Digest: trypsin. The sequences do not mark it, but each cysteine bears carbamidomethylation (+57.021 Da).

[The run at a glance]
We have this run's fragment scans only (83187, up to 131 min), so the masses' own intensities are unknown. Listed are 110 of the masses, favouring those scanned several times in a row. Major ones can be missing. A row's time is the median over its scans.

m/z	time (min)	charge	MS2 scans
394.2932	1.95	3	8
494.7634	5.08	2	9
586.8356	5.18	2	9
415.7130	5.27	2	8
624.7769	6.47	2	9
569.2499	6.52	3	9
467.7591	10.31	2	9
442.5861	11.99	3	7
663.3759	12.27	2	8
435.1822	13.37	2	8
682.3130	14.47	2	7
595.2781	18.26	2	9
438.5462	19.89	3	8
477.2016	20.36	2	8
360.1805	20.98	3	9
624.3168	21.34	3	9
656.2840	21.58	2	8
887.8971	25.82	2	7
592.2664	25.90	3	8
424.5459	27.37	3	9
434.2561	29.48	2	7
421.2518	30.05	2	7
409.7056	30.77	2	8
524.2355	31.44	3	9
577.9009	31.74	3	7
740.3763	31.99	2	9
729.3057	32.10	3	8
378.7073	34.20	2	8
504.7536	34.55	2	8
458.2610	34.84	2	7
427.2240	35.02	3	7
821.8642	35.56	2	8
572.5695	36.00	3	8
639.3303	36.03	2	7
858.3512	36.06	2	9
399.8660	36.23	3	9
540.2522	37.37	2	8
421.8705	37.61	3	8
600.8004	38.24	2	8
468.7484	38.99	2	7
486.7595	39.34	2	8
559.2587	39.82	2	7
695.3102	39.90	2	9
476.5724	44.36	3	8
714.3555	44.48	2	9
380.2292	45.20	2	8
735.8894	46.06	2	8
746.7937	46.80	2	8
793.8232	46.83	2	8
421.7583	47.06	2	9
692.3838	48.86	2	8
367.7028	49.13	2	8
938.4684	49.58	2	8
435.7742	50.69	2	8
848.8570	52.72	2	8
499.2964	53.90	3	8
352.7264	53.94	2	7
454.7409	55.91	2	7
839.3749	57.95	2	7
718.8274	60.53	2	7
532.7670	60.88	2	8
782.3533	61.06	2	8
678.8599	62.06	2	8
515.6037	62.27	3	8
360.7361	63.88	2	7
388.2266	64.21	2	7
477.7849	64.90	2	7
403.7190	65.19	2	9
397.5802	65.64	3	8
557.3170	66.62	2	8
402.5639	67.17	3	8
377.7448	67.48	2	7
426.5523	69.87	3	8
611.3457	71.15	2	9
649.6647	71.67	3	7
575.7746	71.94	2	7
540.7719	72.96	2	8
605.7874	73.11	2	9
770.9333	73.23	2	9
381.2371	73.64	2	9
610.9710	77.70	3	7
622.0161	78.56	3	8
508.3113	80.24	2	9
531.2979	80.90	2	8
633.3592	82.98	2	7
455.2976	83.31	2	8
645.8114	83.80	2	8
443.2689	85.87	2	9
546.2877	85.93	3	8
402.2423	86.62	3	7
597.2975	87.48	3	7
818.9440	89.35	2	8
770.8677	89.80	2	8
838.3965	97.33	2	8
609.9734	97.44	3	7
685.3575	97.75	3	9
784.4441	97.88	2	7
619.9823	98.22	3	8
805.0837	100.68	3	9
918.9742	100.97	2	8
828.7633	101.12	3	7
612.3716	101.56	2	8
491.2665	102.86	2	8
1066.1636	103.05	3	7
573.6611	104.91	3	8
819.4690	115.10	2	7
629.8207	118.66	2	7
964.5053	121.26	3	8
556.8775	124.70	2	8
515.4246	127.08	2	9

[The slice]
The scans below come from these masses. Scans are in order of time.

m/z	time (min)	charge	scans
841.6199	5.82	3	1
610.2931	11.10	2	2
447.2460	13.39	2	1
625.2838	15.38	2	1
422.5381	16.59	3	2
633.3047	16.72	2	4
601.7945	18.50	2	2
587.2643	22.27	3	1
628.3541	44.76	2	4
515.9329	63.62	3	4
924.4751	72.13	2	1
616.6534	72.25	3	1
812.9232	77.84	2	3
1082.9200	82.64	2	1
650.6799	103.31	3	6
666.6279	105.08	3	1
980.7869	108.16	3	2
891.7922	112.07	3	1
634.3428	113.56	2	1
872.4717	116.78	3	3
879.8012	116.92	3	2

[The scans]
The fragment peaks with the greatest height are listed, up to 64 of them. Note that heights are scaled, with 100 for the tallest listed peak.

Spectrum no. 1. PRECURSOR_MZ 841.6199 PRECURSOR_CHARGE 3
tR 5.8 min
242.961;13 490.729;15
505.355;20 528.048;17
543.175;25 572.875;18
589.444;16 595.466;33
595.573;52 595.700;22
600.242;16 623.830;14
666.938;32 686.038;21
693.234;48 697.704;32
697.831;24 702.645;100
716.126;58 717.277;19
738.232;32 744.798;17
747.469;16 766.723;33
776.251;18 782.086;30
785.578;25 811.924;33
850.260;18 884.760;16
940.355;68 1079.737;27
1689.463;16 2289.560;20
Match: no confident match

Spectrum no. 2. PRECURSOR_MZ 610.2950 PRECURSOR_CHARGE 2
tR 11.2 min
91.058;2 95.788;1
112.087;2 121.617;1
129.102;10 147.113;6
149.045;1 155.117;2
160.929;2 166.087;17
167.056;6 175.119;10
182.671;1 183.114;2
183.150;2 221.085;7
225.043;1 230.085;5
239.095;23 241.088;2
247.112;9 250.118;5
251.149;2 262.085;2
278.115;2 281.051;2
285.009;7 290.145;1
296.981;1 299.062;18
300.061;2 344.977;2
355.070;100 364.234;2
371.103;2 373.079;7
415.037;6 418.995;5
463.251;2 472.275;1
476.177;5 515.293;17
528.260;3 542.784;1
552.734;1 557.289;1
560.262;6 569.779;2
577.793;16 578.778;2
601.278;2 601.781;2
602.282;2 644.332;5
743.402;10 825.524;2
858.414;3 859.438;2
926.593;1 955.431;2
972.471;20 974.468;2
Match: VM[Oxidation]NDVEPKDR picked at isotope +1
Certainty: 99%
Fragment ions: 972.471 -> y8 | 515.293 -> y4 | 577.793 -> prec-CH4SO²⁺ | 743.402 -> y6 | 175.119 -> y1 | 247.112 -> b2 | 560.262 -> y9²⁺ | 644.332 -> y5 | 476.177 -> b4 | 528.260 -> y9-CH4SO²⁺ | 602.282 -> prec-NH3²⁺ 2nd isotope | 183.114 -> b2-CH4SO | 955.431 -> y8-NH3 | 112.087 -> immonium R-NH3 | 601.781 -> prec-NH3²⁺ isotope | 601.278 -> prec-NH3²⁺ | 290.145 -> y2

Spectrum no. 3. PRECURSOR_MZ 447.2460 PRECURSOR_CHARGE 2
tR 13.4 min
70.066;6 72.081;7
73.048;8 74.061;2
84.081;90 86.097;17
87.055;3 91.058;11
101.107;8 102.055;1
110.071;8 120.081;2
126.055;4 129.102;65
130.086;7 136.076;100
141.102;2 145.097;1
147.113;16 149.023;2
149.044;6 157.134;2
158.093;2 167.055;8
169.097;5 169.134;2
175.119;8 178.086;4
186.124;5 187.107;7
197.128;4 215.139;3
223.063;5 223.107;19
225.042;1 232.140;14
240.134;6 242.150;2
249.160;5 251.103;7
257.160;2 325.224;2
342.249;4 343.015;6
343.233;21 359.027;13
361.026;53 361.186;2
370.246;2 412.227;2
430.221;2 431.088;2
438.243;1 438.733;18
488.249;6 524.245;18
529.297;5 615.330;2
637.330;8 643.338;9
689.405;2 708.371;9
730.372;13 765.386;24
Match: KGAIYEGR
Certainty: 99%
Fragment ions: 136.076 -> immonium Y | 84.081 -> immonium K-NH3 | 765.386 -> y7 | 524.245 -> y4 | 438.733 -> prec-NH3²⁺ | 86.097 -> immonium L/I | 232.140 -> y2 | 708.371 -> y6 | 637.330 -> y5 | 101.107 -> a1 | 175.119 -> y1 | 240.134 -> b3-NH3 | 169.097 -> b2-NH3 | 186.124 -> b2 | 342.249 -> a4 | 257.160 -> b3 | 370.246 -> b4 | 242.150 -> int. GAI | 361.186 -> y3 | 158.093 -> y1-NH3 | 438.243 -> prec-H2O²⁺ | 102.055 -> immonium E

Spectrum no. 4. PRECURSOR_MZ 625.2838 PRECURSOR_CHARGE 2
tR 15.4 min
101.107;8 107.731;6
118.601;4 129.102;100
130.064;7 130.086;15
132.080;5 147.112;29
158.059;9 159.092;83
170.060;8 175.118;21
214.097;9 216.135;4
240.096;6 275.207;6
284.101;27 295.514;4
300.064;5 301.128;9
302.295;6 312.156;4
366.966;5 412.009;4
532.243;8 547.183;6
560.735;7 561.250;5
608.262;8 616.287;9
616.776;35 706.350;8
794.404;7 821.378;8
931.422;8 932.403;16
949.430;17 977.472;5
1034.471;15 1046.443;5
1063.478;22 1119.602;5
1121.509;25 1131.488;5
Match: WNQDGENMKK
Certainty: 99%
Fragment ions: 129.102 -> y1-H2O | 159.092 -> immonium W | 147.112 -> y1 | 284.101 -> b2-NH3 | 1063.478 -> y9 | 949.430 -> y8 | 932.403 -> y8-NH3 | 130.086 -> y1-NH3 | 301.128 -> b2 | 821.378 -> y7 | 706.350 -> y6 | 532.243 -> y9²⁺ | 101.107 -> immonium K | 931.422 -> y8-H2O | 275.207 -> y2 | 1046.443 -> y9-NH3

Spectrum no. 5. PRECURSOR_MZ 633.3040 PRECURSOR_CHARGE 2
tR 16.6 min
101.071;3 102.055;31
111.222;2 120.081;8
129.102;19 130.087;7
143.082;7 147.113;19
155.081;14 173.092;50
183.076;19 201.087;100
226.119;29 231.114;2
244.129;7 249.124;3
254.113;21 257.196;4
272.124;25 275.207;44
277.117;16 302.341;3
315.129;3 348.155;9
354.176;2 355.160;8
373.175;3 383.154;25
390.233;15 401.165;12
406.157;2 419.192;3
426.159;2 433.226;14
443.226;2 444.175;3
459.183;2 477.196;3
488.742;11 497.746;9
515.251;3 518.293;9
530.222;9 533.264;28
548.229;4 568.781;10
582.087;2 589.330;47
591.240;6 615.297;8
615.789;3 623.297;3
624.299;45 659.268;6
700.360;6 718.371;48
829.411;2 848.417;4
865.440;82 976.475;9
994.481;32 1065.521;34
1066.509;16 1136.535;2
Match: EAAEFEAQDKK
Certainty: 99%
Fragment ions: 201.087 -> b2 | 865.440 -> y7 | 173.092 -> a2 | 718.371 -> y6 | 589.330 -> y5 | 624.299 -> prec-H2O²⁺ | 275.207 -> y2 | 1065.521 -> y9 | 994.481 -> y8 | 102.055 -> a1 | 533.264 -> y9²⁺ | 272.124 -> b3 | 383.154 -> b4-H2O | 254.113 -> b3-H2O | 147.113 -> y1 | 183.076 -> b2-H2O | 129.102 -> y1-H2O | 277.117 -> int. EF | 390.233 -> y3 | 433.226 -> y7²⁺ | 401.165 -> b4 | 488.742 -> y8-H2O²⁺ | 568.781 -> y10²⁺ | 348.155 -> int. AEF | 518.293 -> y4 | 976.475 -> y8-H2O | 497.746 -> y8²⁺ | 530.222 -> b5-H2O | 120.081 -> immonium F | 244.129 -> a3 | 130.087 -> y1-NH3 | 143.082 -> int. AA | 659.268 -> b6-H2O | 700.360 -> y6-H2O | 257.196 -> y2-H2O | 848.417 -> y7-NH3 | 548.229 -> b5 | 101.071 -> immonium Q | 315.129 -> int. AQD | 444.175 -> int. EAQD | 477.196 -> int. AEFE | 249.124 -> int. EF-CO | 419.192 -> int. AAEF | 443.226 -> int. AQDK

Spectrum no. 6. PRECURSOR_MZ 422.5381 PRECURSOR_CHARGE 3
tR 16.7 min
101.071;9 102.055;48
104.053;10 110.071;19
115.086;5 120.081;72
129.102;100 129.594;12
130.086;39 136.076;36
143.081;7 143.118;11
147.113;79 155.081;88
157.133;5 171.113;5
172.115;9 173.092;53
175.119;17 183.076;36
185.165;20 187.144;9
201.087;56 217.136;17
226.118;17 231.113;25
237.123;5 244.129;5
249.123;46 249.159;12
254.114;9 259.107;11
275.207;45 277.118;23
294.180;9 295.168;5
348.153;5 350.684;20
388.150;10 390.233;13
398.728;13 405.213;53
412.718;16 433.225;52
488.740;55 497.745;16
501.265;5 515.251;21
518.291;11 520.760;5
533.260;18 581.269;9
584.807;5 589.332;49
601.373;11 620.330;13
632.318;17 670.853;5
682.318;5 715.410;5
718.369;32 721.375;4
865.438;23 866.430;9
The same neutral mass as scan 5, at another charge and at about the same time. Recurring here: scan 5's y3, y4, y5, y6, y7, y7²⁺, y8²⁺ and y9²⁺.
Match: EAAEFEAQDKK
Certainty: 99%
Fragment ions: 129.102 -> y1-H2O | 147.113 -> y1 | 120.081 -> immonium F | 201.087 -> b2 | 488.740 -> y8-H2O²⁺ | 173.092 -> a2 | 433.225 -> y7²⁺ | 589.332 -> y5 | 102.055 -> a1 | 249.123 -> int. EF-CO | 275.207 -> y2 | 130.086 -> y1-NH3 | 183.076 -> b2-H2O | 718.369 -> y6 | 277.118 -> int. EF | 865.438 -> y7 | 350.684 -> y6-H2O²⁺ | 533.260 -> y9²⁺ | 497.745 -> y8²⁺ | 390.233 -> y3 | 129.594 -> y2-NH3²⁺ | 518.291 -> y4 | 259.107 -> int. EF-H2O | 101.071 -> immonium Q | 254.114 -> b3-H2O | 143.081 -> int. AA | 348.153 -> int. AEF | 115.086 -> int. AA-CO | 295.168 -> y5²⁺ | 501.265 -> y4-NH3 | 244.129 -> a3

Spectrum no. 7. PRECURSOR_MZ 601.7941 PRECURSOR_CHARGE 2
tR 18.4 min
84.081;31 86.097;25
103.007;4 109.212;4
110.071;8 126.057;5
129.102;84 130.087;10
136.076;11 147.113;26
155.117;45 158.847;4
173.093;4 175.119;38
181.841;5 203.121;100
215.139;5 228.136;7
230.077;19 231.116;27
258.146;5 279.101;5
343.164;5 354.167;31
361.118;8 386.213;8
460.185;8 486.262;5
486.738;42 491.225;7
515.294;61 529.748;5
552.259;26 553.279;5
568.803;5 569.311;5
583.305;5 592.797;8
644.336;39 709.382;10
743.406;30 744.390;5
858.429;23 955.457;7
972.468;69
Match: VMNDVEPKDR
Certainty: 99%
Fragment ions: 203.121 -> a2 | 972.468 -> y8 | 515.294 -> y4 | 486.738 -> y8²⁺ | 644.336 -> y5 | 175.119 -> y1 | 84.081 -> immonium K-NH3 | 743.406 -> y6 | 231.116 -> b2 | 552.259 -> y9²⁺ | 858.429 -> y7 | 230.077 -> int. ND | 361.118 -> int. MND | 460.185 -> b4 | 592.797 -> prec-H2O²⁺ | 955.457 -> y8-NH3

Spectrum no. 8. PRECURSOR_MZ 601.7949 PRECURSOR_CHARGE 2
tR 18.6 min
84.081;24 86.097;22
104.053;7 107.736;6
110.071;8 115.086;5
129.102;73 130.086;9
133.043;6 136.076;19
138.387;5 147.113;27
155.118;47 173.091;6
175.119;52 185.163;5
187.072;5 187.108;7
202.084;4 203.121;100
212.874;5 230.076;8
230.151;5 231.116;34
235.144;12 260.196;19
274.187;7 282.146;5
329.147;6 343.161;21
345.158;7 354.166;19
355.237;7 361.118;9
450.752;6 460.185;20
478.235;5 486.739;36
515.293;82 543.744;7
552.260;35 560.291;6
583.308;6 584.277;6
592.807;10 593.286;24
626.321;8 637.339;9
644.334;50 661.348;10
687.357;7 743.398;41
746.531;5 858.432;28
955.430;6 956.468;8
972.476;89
The same precursor as scan 7 and at about the same time. The peaks in common include scan 7's y1, y4, y5, y6, y7, y8, y8²⁺ and y9²⁺.
Match: VMNDVEPKDR
Certainty: 99%
Fragment ions: 203.121 -> a2 | 972.476 -> y8 | 515.293 -> y4 | 175.119 -> y1 | 644.334 -> y5 | 743.398 -> y6 | 486.739 -> y8²⁺ | 552.260 -> y9²⁺ | 231.116 -> b2 | 858.432 -> y7 | 593.286 -> prec-NH3²⁺ | 84.081 -> immonium K-NH3 | 460.185 -> b4 | 361.118 -> int. MND | 230.076 -> int. ND | 626.321 -> y5-H2O | 104.053 -> immonium M | 543.744 -> y9-NH3²⁺ | 345.158 -> b3 | 329.147 -> int. NDV

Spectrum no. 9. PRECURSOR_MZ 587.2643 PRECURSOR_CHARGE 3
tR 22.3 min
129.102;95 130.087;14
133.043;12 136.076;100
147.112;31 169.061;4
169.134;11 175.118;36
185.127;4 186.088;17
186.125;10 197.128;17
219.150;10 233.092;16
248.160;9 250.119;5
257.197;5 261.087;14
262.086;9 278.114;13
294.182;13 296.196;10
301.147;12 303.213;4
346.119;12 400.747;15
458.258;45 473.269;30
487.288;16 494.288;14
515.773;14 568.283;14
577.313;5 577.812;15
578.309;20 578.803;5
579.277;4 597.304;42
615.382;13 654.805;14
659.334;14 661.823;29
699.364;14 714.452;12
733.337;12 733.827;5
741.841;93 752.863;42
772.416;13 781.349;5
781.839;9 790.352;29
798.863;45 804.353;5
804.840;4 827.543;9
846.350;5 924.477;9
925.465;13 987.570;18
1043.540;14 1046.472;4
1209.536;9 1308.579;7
Match: YNCEYDDRGNIGKR
Certainty: 99%
Fragment ions: 136.076 -> immonium Y | 741.841 -> y12²⁺ | 798.863 -> y13²⁺ | 458.258 -> y8²⁺ | 597.304 -> y10²⁺ | 175.118 -> y1 | 790.352 -> y13-NH3²⁺ | 661.823 -> y11²⁺ | 400.747 -> y7²⁺ | 261.087 -> b2-NH3 | 515.773 -> y9²⁺ | 278.114 -> b2 | 294.182 -> y5²⁺ | 733.337 -> y12-NH3²⁺ | 133.043 -> immonium C(cam) | 186.125 -> int. GK | 250.119 -> a2 | 303.213 -> y2

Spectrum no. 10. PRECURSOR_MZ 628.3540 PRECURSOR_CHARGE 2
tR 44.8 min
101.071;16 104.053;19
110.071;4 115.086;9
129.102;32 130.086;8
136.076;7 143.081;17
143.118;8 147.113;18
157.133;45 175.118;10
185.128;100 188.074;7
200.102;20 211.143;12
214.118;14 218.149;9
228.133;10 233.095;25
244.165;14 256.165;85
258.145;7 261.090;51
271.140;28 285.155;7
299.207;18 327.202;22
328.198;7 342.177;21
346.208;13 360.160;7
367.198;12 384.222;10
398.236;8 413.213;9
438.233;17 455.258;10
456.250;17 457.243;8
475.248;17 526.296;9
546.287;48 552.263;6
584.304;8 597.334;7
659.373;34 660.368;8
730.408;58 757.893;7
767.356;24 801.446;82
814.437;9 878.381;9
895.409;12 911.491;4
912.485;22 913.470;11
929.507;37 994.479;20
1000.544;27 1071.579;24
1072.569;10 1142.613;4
Match: LAAAQAAIAEQAK
Certainty: 99%
Fragment ions: 185.128 -> b2 | 256.165 -> b3 | 801.446 -> y8 | 730.408 -> y7 | 546.287 -> y5 | 157.133 -> a2 | 929.507 -> y9 | 659.373 -> y6 | 129.102 -> y1-H2O | 271.140 -> int. AAQ | 1000.544 -> y10 | 1071.579 -> y11 | 912.485 -> y9-NH3 | 327.202 -> b4 | 342.177 -> int. AAAQ | 200.102 -> int. AQ | 299.207 -> a4 | 147.113 -> y1 | 438.233 -> b5-NH3 | 143.081 -> int. AA | 456.250 -> y9-H2O²⁺ | 475.248 -> y4 | 101.071 -> immonium Q | 214.118 -> int. AAA | 346.208 -> y3 | 455.258 -> b5 | 384.222 -> int. QAAI | 218.149 -> y2 | 526.296 -> b6 | 115.086 -> int. AA-CO | 457.243 -> y4-H2O | 130.086 -> y1-NH3 | 328.198 -> y3-H2O | 597.334 -> b7 | 1142.613 -> y12 | 911.491 -> y9-H2O

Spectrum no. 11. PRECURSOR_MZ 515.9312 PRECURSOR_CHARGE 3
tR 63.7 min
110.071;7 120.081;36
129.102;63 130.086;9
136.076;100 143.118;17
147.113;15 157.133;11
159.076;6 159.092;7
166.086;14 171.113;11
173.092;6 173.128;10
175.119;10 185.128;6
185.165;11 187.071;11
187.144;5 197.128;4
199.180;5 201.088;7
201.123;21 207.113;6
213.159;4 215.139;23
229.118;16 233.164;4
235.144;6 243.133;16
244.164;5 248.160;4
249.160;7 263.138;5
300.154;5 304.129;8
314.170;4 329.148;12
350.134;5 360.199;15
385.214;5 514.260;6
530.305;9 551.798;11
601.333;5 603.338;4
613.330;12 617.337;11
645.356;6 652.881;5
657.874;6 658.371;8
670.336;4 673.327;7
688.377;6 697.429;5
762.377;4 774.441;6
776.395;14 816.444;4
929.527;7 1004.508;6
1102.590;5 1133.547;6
Match: IEAVEDLYVEHTK
Certainty: 99%
Fragment ions: 136.076 -> immonium Y | 129.102 -> y1-H2O | 215.139 -> a2 | 243.133 -> b2 | 147.113 -> y1 | 776.395 -> y6 | 613.330 -> y5 | 130.086 -> y1-NH3 | 110.071 -> immonium H | 1133.547 -> y9 | 514.260 -> y4 | 1004.508 -> y8 | 300.154 -> int. EAV | 385.214 -> y3 | 248.160 -> y2 | 314.170 -> b3

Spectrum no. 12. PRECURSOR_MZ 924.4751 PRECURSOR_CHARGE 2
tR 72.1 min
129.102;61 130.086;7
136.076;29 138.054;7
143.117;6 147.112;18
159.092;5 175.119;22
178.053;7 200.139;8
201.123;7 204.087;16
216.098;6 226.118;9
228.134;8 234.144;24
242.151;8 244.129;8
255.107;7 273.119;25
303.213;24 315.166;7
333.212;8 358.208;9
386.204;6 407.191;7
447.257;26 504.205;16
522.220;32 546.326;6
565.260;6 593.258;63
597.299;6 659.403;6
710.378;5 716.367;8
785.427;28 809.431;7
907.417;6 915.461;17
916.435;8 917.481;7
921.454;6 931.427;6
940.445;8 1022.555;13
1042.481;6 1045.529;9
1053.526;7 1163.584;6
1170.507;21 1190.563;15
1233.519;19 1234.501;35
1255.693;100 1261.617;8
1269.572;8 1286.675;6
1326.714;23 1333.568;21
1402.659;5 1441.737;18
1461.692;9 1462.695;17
Match: YDKDAPLQEELVNVSK
Certainty: 99%
Fragment ions: 1255.693 -> y11 | 593.258 -> b5 | 129.102 -> y1-H2O | 522.220 -> b4 | 136.076 -> immonium Y | 785.427 -> y14²⁺ | 447.257 -> y4 | 234.144 -> y2 | 1326.714 -> y12 | 1441.737 -> y13 | 147.112 -> y1 | 915.461 -> prec-H2O²⁺ | 504.205 -> b4-H2O | 244.129 -> int. DK | 333.212 -> y3 | 242.151 -> int. LQ | 407.191 -> b3 | 917.481 -> y8 | 130.086 -> y1-NH3 | 315.166 -> int. KDA | 659.403 -> y6 | 565.260 -> a5 | 1042.481 -> b9-H2O | 546.326 -> y5

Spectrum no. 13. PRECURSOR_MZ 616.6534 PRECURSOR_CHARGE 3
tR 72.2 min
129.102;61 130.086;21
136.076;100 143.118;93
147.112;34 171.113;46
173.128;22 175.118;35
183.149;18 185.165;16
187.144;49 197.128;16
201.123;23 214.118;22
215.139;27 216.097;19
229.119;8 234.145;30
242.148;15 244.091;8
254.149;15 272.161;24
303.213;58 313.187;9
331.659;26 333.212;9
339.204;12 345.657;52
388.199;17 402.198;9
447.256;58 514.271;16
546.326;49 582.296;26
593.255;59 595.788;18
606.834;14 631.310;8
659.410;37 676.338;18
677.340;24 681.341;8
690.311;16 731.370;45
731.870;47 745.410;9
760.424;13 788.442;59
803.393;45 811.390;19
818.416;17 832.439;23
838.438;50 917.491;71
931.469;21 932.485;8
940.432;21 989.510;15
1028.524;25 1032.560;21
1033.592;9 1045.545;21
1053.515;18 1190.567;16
Same neutral mass as scan 12, in a different charge state and at about the same time. Recurring here: that scan's b5, y1, y2, y3, y4, y5, y6 and y8.
Match: YDKDAPLQEELVNVSK
Certainty: 99%
Fragment ions: 136.076 -> immonium Y | 917.491 -> y8 | 129.102 -> y1-H2O | 593.255 -> b5 | 788.442 -> y7 | 447.256 -> y4 | 345.657 -> b6²⁺ | 546.326 -> y5 | 803.393 -> b7 | 659.410 -> y6 | 147.112 -> y1 | 234.145 -> y2 | 1028.524 -> y9-NH3 | 214.118 -> int. VN | 1045.545 -> y9 | 130.086 -> y1-NH3 | 690.311 -> b6 | 514.271 -> y9-H2O²⁺ | 242.148 -> int. LQ | 339.204 -> int. PLQ | 402.198 -> b7²⁺ | 333.212 -> y3 | 313.187 -> int. VNV

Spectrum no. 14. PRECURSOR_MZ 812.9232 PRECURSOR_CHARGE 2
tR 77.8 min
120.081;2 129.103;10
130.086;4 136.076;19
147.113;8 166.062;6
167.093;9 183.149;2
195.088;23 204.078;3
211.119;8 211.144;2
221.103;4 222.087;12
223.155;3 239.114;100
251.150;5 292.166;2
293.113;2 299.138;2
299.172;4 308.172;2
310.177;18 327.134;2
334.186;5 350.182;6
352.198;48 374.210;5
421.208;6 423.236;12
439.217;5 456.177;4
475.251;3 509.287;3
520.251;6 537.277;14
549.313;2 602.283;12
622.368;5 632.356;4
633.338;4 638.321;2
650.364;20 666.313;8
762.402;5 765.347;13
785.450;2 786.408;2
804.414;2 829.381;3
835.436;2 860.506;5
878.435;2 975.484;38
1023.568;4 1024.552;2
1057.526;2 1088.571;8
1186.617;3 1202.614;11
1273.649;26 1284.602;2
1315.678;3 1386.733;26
Match: THLANLPIYYEYK
Certainty: 99%
Fragment ions: 239.114 -> b2 | 352.198 -> b3 | 975.484 -> y7 | 1273.649 -> y10 | 1386.733 -> y11 | 650.364 -> b6 | 136.076 -> immonium Y | 310.177 -> y2 | 537.277 -> b5 | 765.347 -> y5 | 423.236 -> b4 | 602.283 -> y4 | 1202.614 -> y9 | 129.103 -> y1-H2O | 147.113 -> y1 | 666.313 -> int. PIYYE | 211.119 -> a2 | 1088.571 -> y8 | 421.208 -> y3-H2O | 520.251 -> b5-NH3 | 374.210 -> b7²⁺ | 251.150 -> int. HL | 622.368 -> a6 | 762.402 -> y12²⁺ | 334.186 -> b3-H2O | 860.506 -> b8 | 439.217 -> y3 | 130.086 -> y1-NH3 | 633.338 -> b6-NH3 | 221.103 -> b2-H2O | 632.356 -> b6-H2O | 299.172 -> int. LAN | 456.177 -> int. YYE | 1023.568 -> b9 | 1315.678 -> b11 | 509.287 -> a5 | 223.155 -> int. HL-CO | 1186.617 -> b10 | 829.381 -> int. PIYYEY | 211.144 -> int. LP | 299.138 -> int. YY-CO | 183.149 -> int. LP-CO | 293.113 -> int. YE | 878.435 -> y6 | 327.134 -> int. YY | 292.166 -> y2-H2O | 804.414 -> prec-NH3²⁺

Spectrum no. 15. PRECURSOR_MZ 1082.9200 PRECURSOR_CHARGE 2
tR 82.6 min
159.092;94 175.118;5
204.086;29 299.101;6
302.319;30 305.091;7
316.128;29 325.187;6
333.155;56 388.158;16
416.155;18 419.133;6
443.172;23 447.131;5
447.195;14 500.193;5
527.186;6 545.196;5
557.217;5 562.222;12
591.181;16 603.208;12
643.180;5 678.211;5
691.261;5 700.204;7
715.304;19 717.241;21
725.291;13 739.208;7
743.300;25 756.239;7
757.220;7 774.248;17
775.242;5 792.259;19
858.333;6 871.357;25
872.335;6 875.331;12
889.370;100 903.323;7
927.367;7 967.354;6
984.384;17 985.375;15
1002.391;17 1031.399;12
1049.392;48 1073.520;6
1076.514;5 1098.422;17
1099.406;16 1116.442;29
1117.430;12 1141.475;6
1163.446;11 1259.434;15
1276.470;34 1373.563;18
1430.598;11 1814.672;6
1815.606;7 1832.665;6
Match: SGCNGDSGGPLNCPTEDGGWQ
Certainty: 99%
Fragment ions: 889.370 -> y8 | 159.092 -> immonium W | 333.155 -> y2 | 1049.392 -> y9 | 1276.470 -> b13 | 1116.442 -> b12 | 316.128 -> y2-NH3 | 871.357 -> y8-H2O | 443.172 -> int. PTED | 792.259 -> b9 | 416.155 -> int. DGGW | 1373.563 -> y12 | 1002.391 -> b11 | 1098.422 -> b12-H2O | 774.248 -> b9-H2O | 984.384 -> b11-H2O | 1099.406 -> b12-NH3 | 591.181 -> b6 | 1259.434 -> b13-NH3 | 985.375 -> b11-NH3 | 447.195 -> y4 | 562.222 -> y5 | 1031.399 -> y9-H2O | 1430.598 -> y13 | 1163.446 -> y10 | 305.091 -> b3 | 872.335 -> y8-NH3 | 1814.672 -> b19-H2O | 419.133 -> b4 | 1832.665 -> b19 | 325.187 -> int. PLN | 500.193 -> int. PTEDG | 545.196 -> y5-NH3 | 678.211 -> b7 | 557.217 -> int. PTEDGG | 775.242 -> b9-NH3 | 691.261 -> y6 | 447.131 -> int. CNGD

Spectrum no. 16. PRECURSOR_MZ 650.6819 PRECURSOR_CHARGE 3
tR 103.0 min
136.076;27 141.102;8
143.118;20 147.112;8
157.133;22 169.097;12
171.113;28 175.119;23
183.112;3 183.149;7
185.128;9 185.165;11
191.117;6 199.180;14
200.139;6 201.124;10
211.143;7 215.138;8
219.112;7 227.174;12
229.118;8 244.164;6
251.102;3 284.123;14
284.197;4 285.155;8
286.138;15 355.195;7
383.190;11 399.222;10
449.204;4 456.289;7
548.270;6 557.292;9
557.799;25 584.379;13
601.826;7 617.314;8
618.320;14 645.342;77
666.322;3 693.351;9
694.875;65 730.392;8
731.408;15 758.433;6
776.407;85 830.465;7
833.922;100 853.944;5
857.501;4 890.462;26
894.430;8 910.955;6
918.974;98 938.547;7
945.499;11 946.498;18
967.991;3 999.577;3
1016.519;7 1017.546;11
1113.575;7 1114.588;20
Match: IGLDYVSCSPFRVPIAR
Certainty: 90%
Fragment ions: 833.922 -> y14²⁺ | 918.974 -> y16²⁺ | 776.407 -> y13²⁺ | 645.342 -> y11²⁺ | 694.875 -> y12²⁺ | 171.113 -> b2 | 136.076 -> immonium Y | 890.462 -> y15²⁺ | 175.119 -> y1 | 157.133 -> int. IA-CO | 143.118 -> a2 | 286.138 -> int. GLD | 201.124 -> int. LD-CO | 399.222 -> b4 | 185.128 -> int. IA | 229.118 -> int. LD | 456.289 -> y4 | 601.826 -> y10²⁺ | 183.149 -> int. PI-CO | 938.547 -> y8-NH3 | 211.143 -> int. PI | 449.204 -> int. GLDY | 284.197 -> b3

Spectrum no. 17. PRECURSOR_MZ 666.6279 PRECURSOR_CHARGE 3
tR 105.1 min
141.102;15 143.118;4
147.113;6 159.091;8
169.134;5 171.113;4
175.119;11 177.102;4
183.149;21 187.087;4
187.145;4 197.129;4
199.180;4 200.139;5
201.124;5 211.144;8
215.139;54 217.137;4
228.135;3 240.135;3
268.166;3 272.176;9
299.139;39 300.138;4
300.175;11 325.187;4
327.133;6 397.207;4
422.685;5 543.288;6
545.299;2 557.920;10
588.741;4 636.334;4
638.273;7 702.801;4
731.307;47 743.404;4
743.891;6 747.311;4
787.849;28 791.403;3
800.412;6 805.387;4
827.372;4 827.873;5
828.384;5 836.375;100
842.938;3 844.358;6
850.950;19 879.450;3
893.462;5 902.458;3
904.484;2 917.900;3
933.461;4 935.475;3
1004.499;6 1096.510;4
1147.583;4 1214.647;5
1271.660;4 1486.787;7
Match: no confident match

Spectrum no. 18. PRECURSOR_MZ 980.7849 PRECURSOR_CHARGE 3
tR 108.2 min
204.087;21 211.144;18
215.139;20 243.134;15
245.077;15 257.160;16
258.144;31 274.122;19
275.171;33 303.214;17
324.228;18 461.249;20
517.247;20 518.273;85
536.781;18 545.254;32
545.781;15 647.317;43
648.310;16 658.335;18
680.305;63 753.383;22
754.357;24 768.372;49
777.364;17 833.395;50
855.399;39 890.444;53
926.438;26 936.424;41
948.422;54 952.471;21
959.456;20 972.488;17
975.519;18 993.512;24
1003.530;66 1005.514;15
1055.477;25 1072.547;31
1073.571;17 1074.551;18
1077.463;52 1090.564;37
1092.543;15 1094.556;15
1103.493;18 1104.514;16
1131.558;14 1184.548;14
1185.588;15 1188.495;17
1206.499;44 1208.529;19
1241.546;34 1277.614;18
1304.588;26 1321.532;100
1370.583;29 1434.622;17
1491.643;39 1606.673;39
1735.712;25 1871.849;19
Match: LCDKYPIISIEDGLDEEDWEGWQK picked at isotope +2
Certainty: 99%
Fragment ions: 1321.532 -> y10 | 518.273 -> y4 | 1003.530 -> b8 | 680.305 -> b5 | 948.422 -> y7 | 890.444 -> b7 | 1077.463 -> y8 | 833.395 -> y6 | 1206.499 -> y9 | 647.317 -> y5 | 1606.673 -> y13 | 1491.643 -> y12 | 1090.564 -> b9 | 275.171 -> y2 | 1072.547 -> b9-H2O | 258.144 -> y2-NH3 | 1735.712 -> y14 | 215.139 -> int. IE-CO | 461.249 -> y3 | 517.247 -> b4 | 274.122 -> b2 | 536.781 -> b9-H2O²⁺ | 211.144 -> int. PI | 324.228 -> int. PII | 658.335 -> b11-NH3²⁺ | 1434.622 -> y11 | 777.364 -> b6 | 1188.495 -> y9-H2O | 257.160 -> y2-H2O | 243.134 -> int. IE | 545.781 -> b9²⁺ | 245.077 -> int. ED

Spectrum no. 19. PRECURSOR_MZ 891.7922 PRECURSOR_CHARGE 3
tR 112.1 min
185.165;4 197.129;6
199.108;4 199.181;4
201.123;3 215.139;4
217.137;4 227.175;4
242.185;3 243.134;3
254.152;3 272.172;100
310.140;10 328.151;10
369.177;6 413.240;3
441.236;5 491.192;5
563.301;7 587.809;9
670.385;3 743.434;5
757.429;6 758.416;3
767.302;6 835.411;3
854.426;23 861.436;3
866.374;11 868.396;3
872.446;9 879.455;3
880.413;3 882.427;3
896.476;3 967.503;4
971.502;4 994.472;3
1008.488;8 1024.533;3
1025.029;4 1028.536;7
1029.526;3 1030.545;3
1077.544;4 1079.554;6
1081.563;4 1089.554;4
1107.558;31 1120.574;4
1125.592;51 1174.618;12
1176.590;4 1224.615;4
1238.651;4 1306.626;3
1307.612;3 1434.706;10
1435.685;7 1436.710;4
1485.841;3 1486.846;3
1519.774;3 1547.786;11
Match: KIPMFDFEVPTELPGVDSGILDPR picked at isotope +1
Certainty: 99%
Fragment ions: 272.172 -> y2 | 1125.592 -> y11 | 1107.558 -> b9 | 854.426 -> y8-H2O | 1547.786 -> b13 | 328.151 -> int. PTE | 1434.706 -> b12 | 310.140 -> int. PTE-H2O | 872.446 -> y8 | 1008.488 -> b8 | 1028.536 -> y10 | 563.301 -> y11²⁺ | 757.429 -> y7 | 369.177 -> int. PGVD | 197.129 -> int. VP | 441.236 -> int. PTEL | 199.181 -> int. IL-CO | 199.108 -> int. PT | 1238.651 -> y12 | 971.502 -> y9 | 1089.554 -> b9-H2O | 227.175 -> int. IL | 215.139 -> int. EL-CO | 861.436 -> b7-H2O | 879.455 -> b7 | 670.385 -> y6 | 254.152 -> int. PGV | 243.134 -> int. EL | 242.185 -> b2

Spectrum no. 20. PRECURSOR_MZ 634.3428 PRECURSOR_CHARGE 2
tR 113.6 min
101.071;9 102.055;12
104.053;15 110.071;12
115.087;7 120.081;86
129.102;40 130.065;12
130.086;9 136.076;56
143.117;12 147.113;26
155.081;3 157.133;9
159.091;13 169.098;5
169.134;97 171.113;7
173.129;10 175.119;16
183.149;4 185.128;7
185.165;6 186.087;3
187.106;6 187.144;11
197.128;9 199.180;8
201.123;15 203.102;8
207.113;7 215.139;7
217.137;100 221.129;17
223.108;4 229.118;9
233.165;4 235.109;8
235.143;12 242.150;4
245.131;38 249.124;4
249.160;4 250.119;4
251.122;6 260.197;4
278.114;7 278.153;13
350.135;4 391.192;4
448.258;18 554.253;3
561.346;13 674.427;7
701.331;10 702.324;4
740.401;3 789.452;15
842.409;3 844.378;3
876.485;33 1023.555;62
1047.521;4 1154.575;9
Match: LMFSDILGIMK
Certainty: 99%
Fragment ions: 217.137 -> a2 | 120.081 -> immonium F | 1023.555 -> y9 | 129.102 -> y1-H2O | 245.131 -> b2 | 876.485 -> y8 | 147.113 -> y1 | 448.258 -> y4 | 104.053 -> immonium M | 789.452 -> y7 | 201.123 -> int. DI-CO | 561.346 -> y5 | 278.153 -> y2 | 143.117 -> int. LG-CO | 229.118 -> int. DI | 130.086 -> y1-NH3 | 235.109 -> int. FS | 207.113 -> int. FS-CO | 171.113 -> int. LG | 674.427 -> y6 | 350.135 -> int. FSD

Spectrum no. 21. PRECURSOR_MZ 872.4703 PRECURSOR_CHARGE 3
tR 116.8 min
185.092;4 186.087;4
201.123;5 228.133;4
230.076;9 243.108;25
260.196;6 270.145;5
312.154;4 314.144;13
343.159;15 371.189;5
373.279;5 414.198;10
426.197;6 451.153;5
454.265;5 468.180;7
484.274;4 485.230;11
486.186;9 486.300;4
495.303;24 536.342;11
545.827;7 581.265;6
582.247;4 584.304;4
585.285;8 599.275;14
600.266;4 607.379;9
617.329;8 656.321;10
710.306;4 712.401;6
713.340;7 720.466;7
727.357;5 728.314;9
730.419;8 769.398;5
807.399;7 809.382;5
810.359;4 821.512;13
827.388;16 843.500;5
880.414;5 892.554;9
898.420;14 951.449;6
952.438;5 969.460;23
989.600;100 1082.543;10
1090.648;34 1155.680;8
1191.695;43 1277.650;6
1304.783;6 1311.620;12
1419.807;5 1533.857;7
Match: GGQAGDIEVAAINDLTTPATLAYLLK
Certainty: 99%
Fragment ions: 989.600 -> y9 | 1191.695 -> y11 | 1090.648 -> y10 | 243.108 -> b3 | 495.303 -> y9²⁺ | 969.460 -> b11 | 827.388 -> b9 | 343.159 -> int. IND | 898.420 -> b10 | 599.275 -> b7 | 314.144 -> b4 | 821.512 -> y7 | 1311.620 -> b14 | 536.342 -> y4 | 414.198 -> int. AIND | 1082.543 -> b12 | 728.314 -> b8 | 607.379 -> y5 | 892.554 -> y8 | 230.076 -> int. ND | 617.329 -> int. PATLAY | 468.180 -> b6-H2O | 720.466 -> y6 | 1533.857 -> y14 | 545.827 -> y10²⁺ | 581.265 -> b7-H2O | 1304.783 -> y12 | 260.196 -> y2 | 951.449 -> b11-H2O | 454.265 -> int. PATLA | 373.279 -> y3 | 809.382 -> b9-H2O | 880.414 -> b10-H2O | 270.145 -> int. TPA | 371.189 -> int. EVAA | 952.438 -> b11-NH3 | 1419.807 -> y13 | 486.300 -> y9-H2O²⁺ | 228.133 -> int. IN | 710.306 -> b8-H2O | 582.247 -> b7-NH3 | 186.087 -> int. GQ | 810.359 -> b9-NH3

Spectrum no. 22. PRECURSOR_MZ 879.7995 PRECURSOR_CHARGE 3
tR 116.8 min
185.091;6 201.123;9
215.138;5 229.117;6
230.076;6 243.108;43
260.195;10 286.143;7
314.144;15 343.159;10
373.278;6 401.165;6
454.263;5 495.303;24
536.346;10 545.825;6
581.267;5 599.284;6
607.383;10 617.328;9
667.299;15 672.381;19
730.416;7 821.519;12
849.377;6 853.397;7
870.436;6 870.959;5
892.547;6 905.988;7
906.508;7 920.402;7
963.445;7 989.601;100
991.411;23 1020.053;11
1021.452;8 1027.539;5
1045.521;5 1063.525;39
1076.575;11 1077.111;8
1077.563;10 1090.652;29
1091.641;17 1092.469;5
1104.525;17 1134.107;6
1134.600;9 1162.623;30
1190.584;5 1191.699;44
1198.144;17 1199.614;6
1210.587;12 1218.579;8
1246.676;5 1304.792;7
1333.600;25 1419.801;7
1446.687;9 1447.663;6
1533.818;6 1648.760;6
Match: unassigned

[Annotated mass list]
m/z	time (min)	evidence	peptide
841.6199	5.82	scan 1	no label
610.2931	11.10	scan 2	VM[Oxidation]NDVEPKDR picked at isotope +1
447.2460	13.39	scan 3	KGAIYEGR
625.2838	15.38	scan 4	WNQDGENMKK
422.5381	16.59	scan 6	EAAEFEAQDKK
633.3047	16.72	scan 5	EAAEFEAQDKK
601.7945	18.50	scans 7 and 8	VMNDVEPKDR
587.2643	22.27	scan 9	YNCEYDDRGNIGKR
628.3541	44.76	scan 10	LAAAQAAIAEQAK
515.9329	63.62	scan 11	IEAVEDLYVEHTK
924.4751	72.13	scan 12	YDKDAPLQEELVNVSK
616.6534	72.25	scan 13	YDKDAPLQEELVNVSK
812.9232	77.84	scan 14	THLANLPIYYEYK
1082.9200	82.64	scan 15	SGCNGDSGGPLNCPTEDGGWQ
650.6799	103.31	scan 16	IGLDYVSCSPFRVPIAR
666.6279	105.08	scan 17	no label
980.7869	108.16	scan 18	LCDKYPIISIEDGLDEEDWEGWQK picked at isotope +2
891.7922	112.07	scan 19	KIPMFDFEVPTELPGVDSGILDPR picked at isotope +1
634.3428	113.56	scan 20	LMFSDILGIMK
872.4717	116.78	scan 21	GGQAGDIEVAAINDLTTPATLAYLLK
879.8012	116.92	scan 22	no label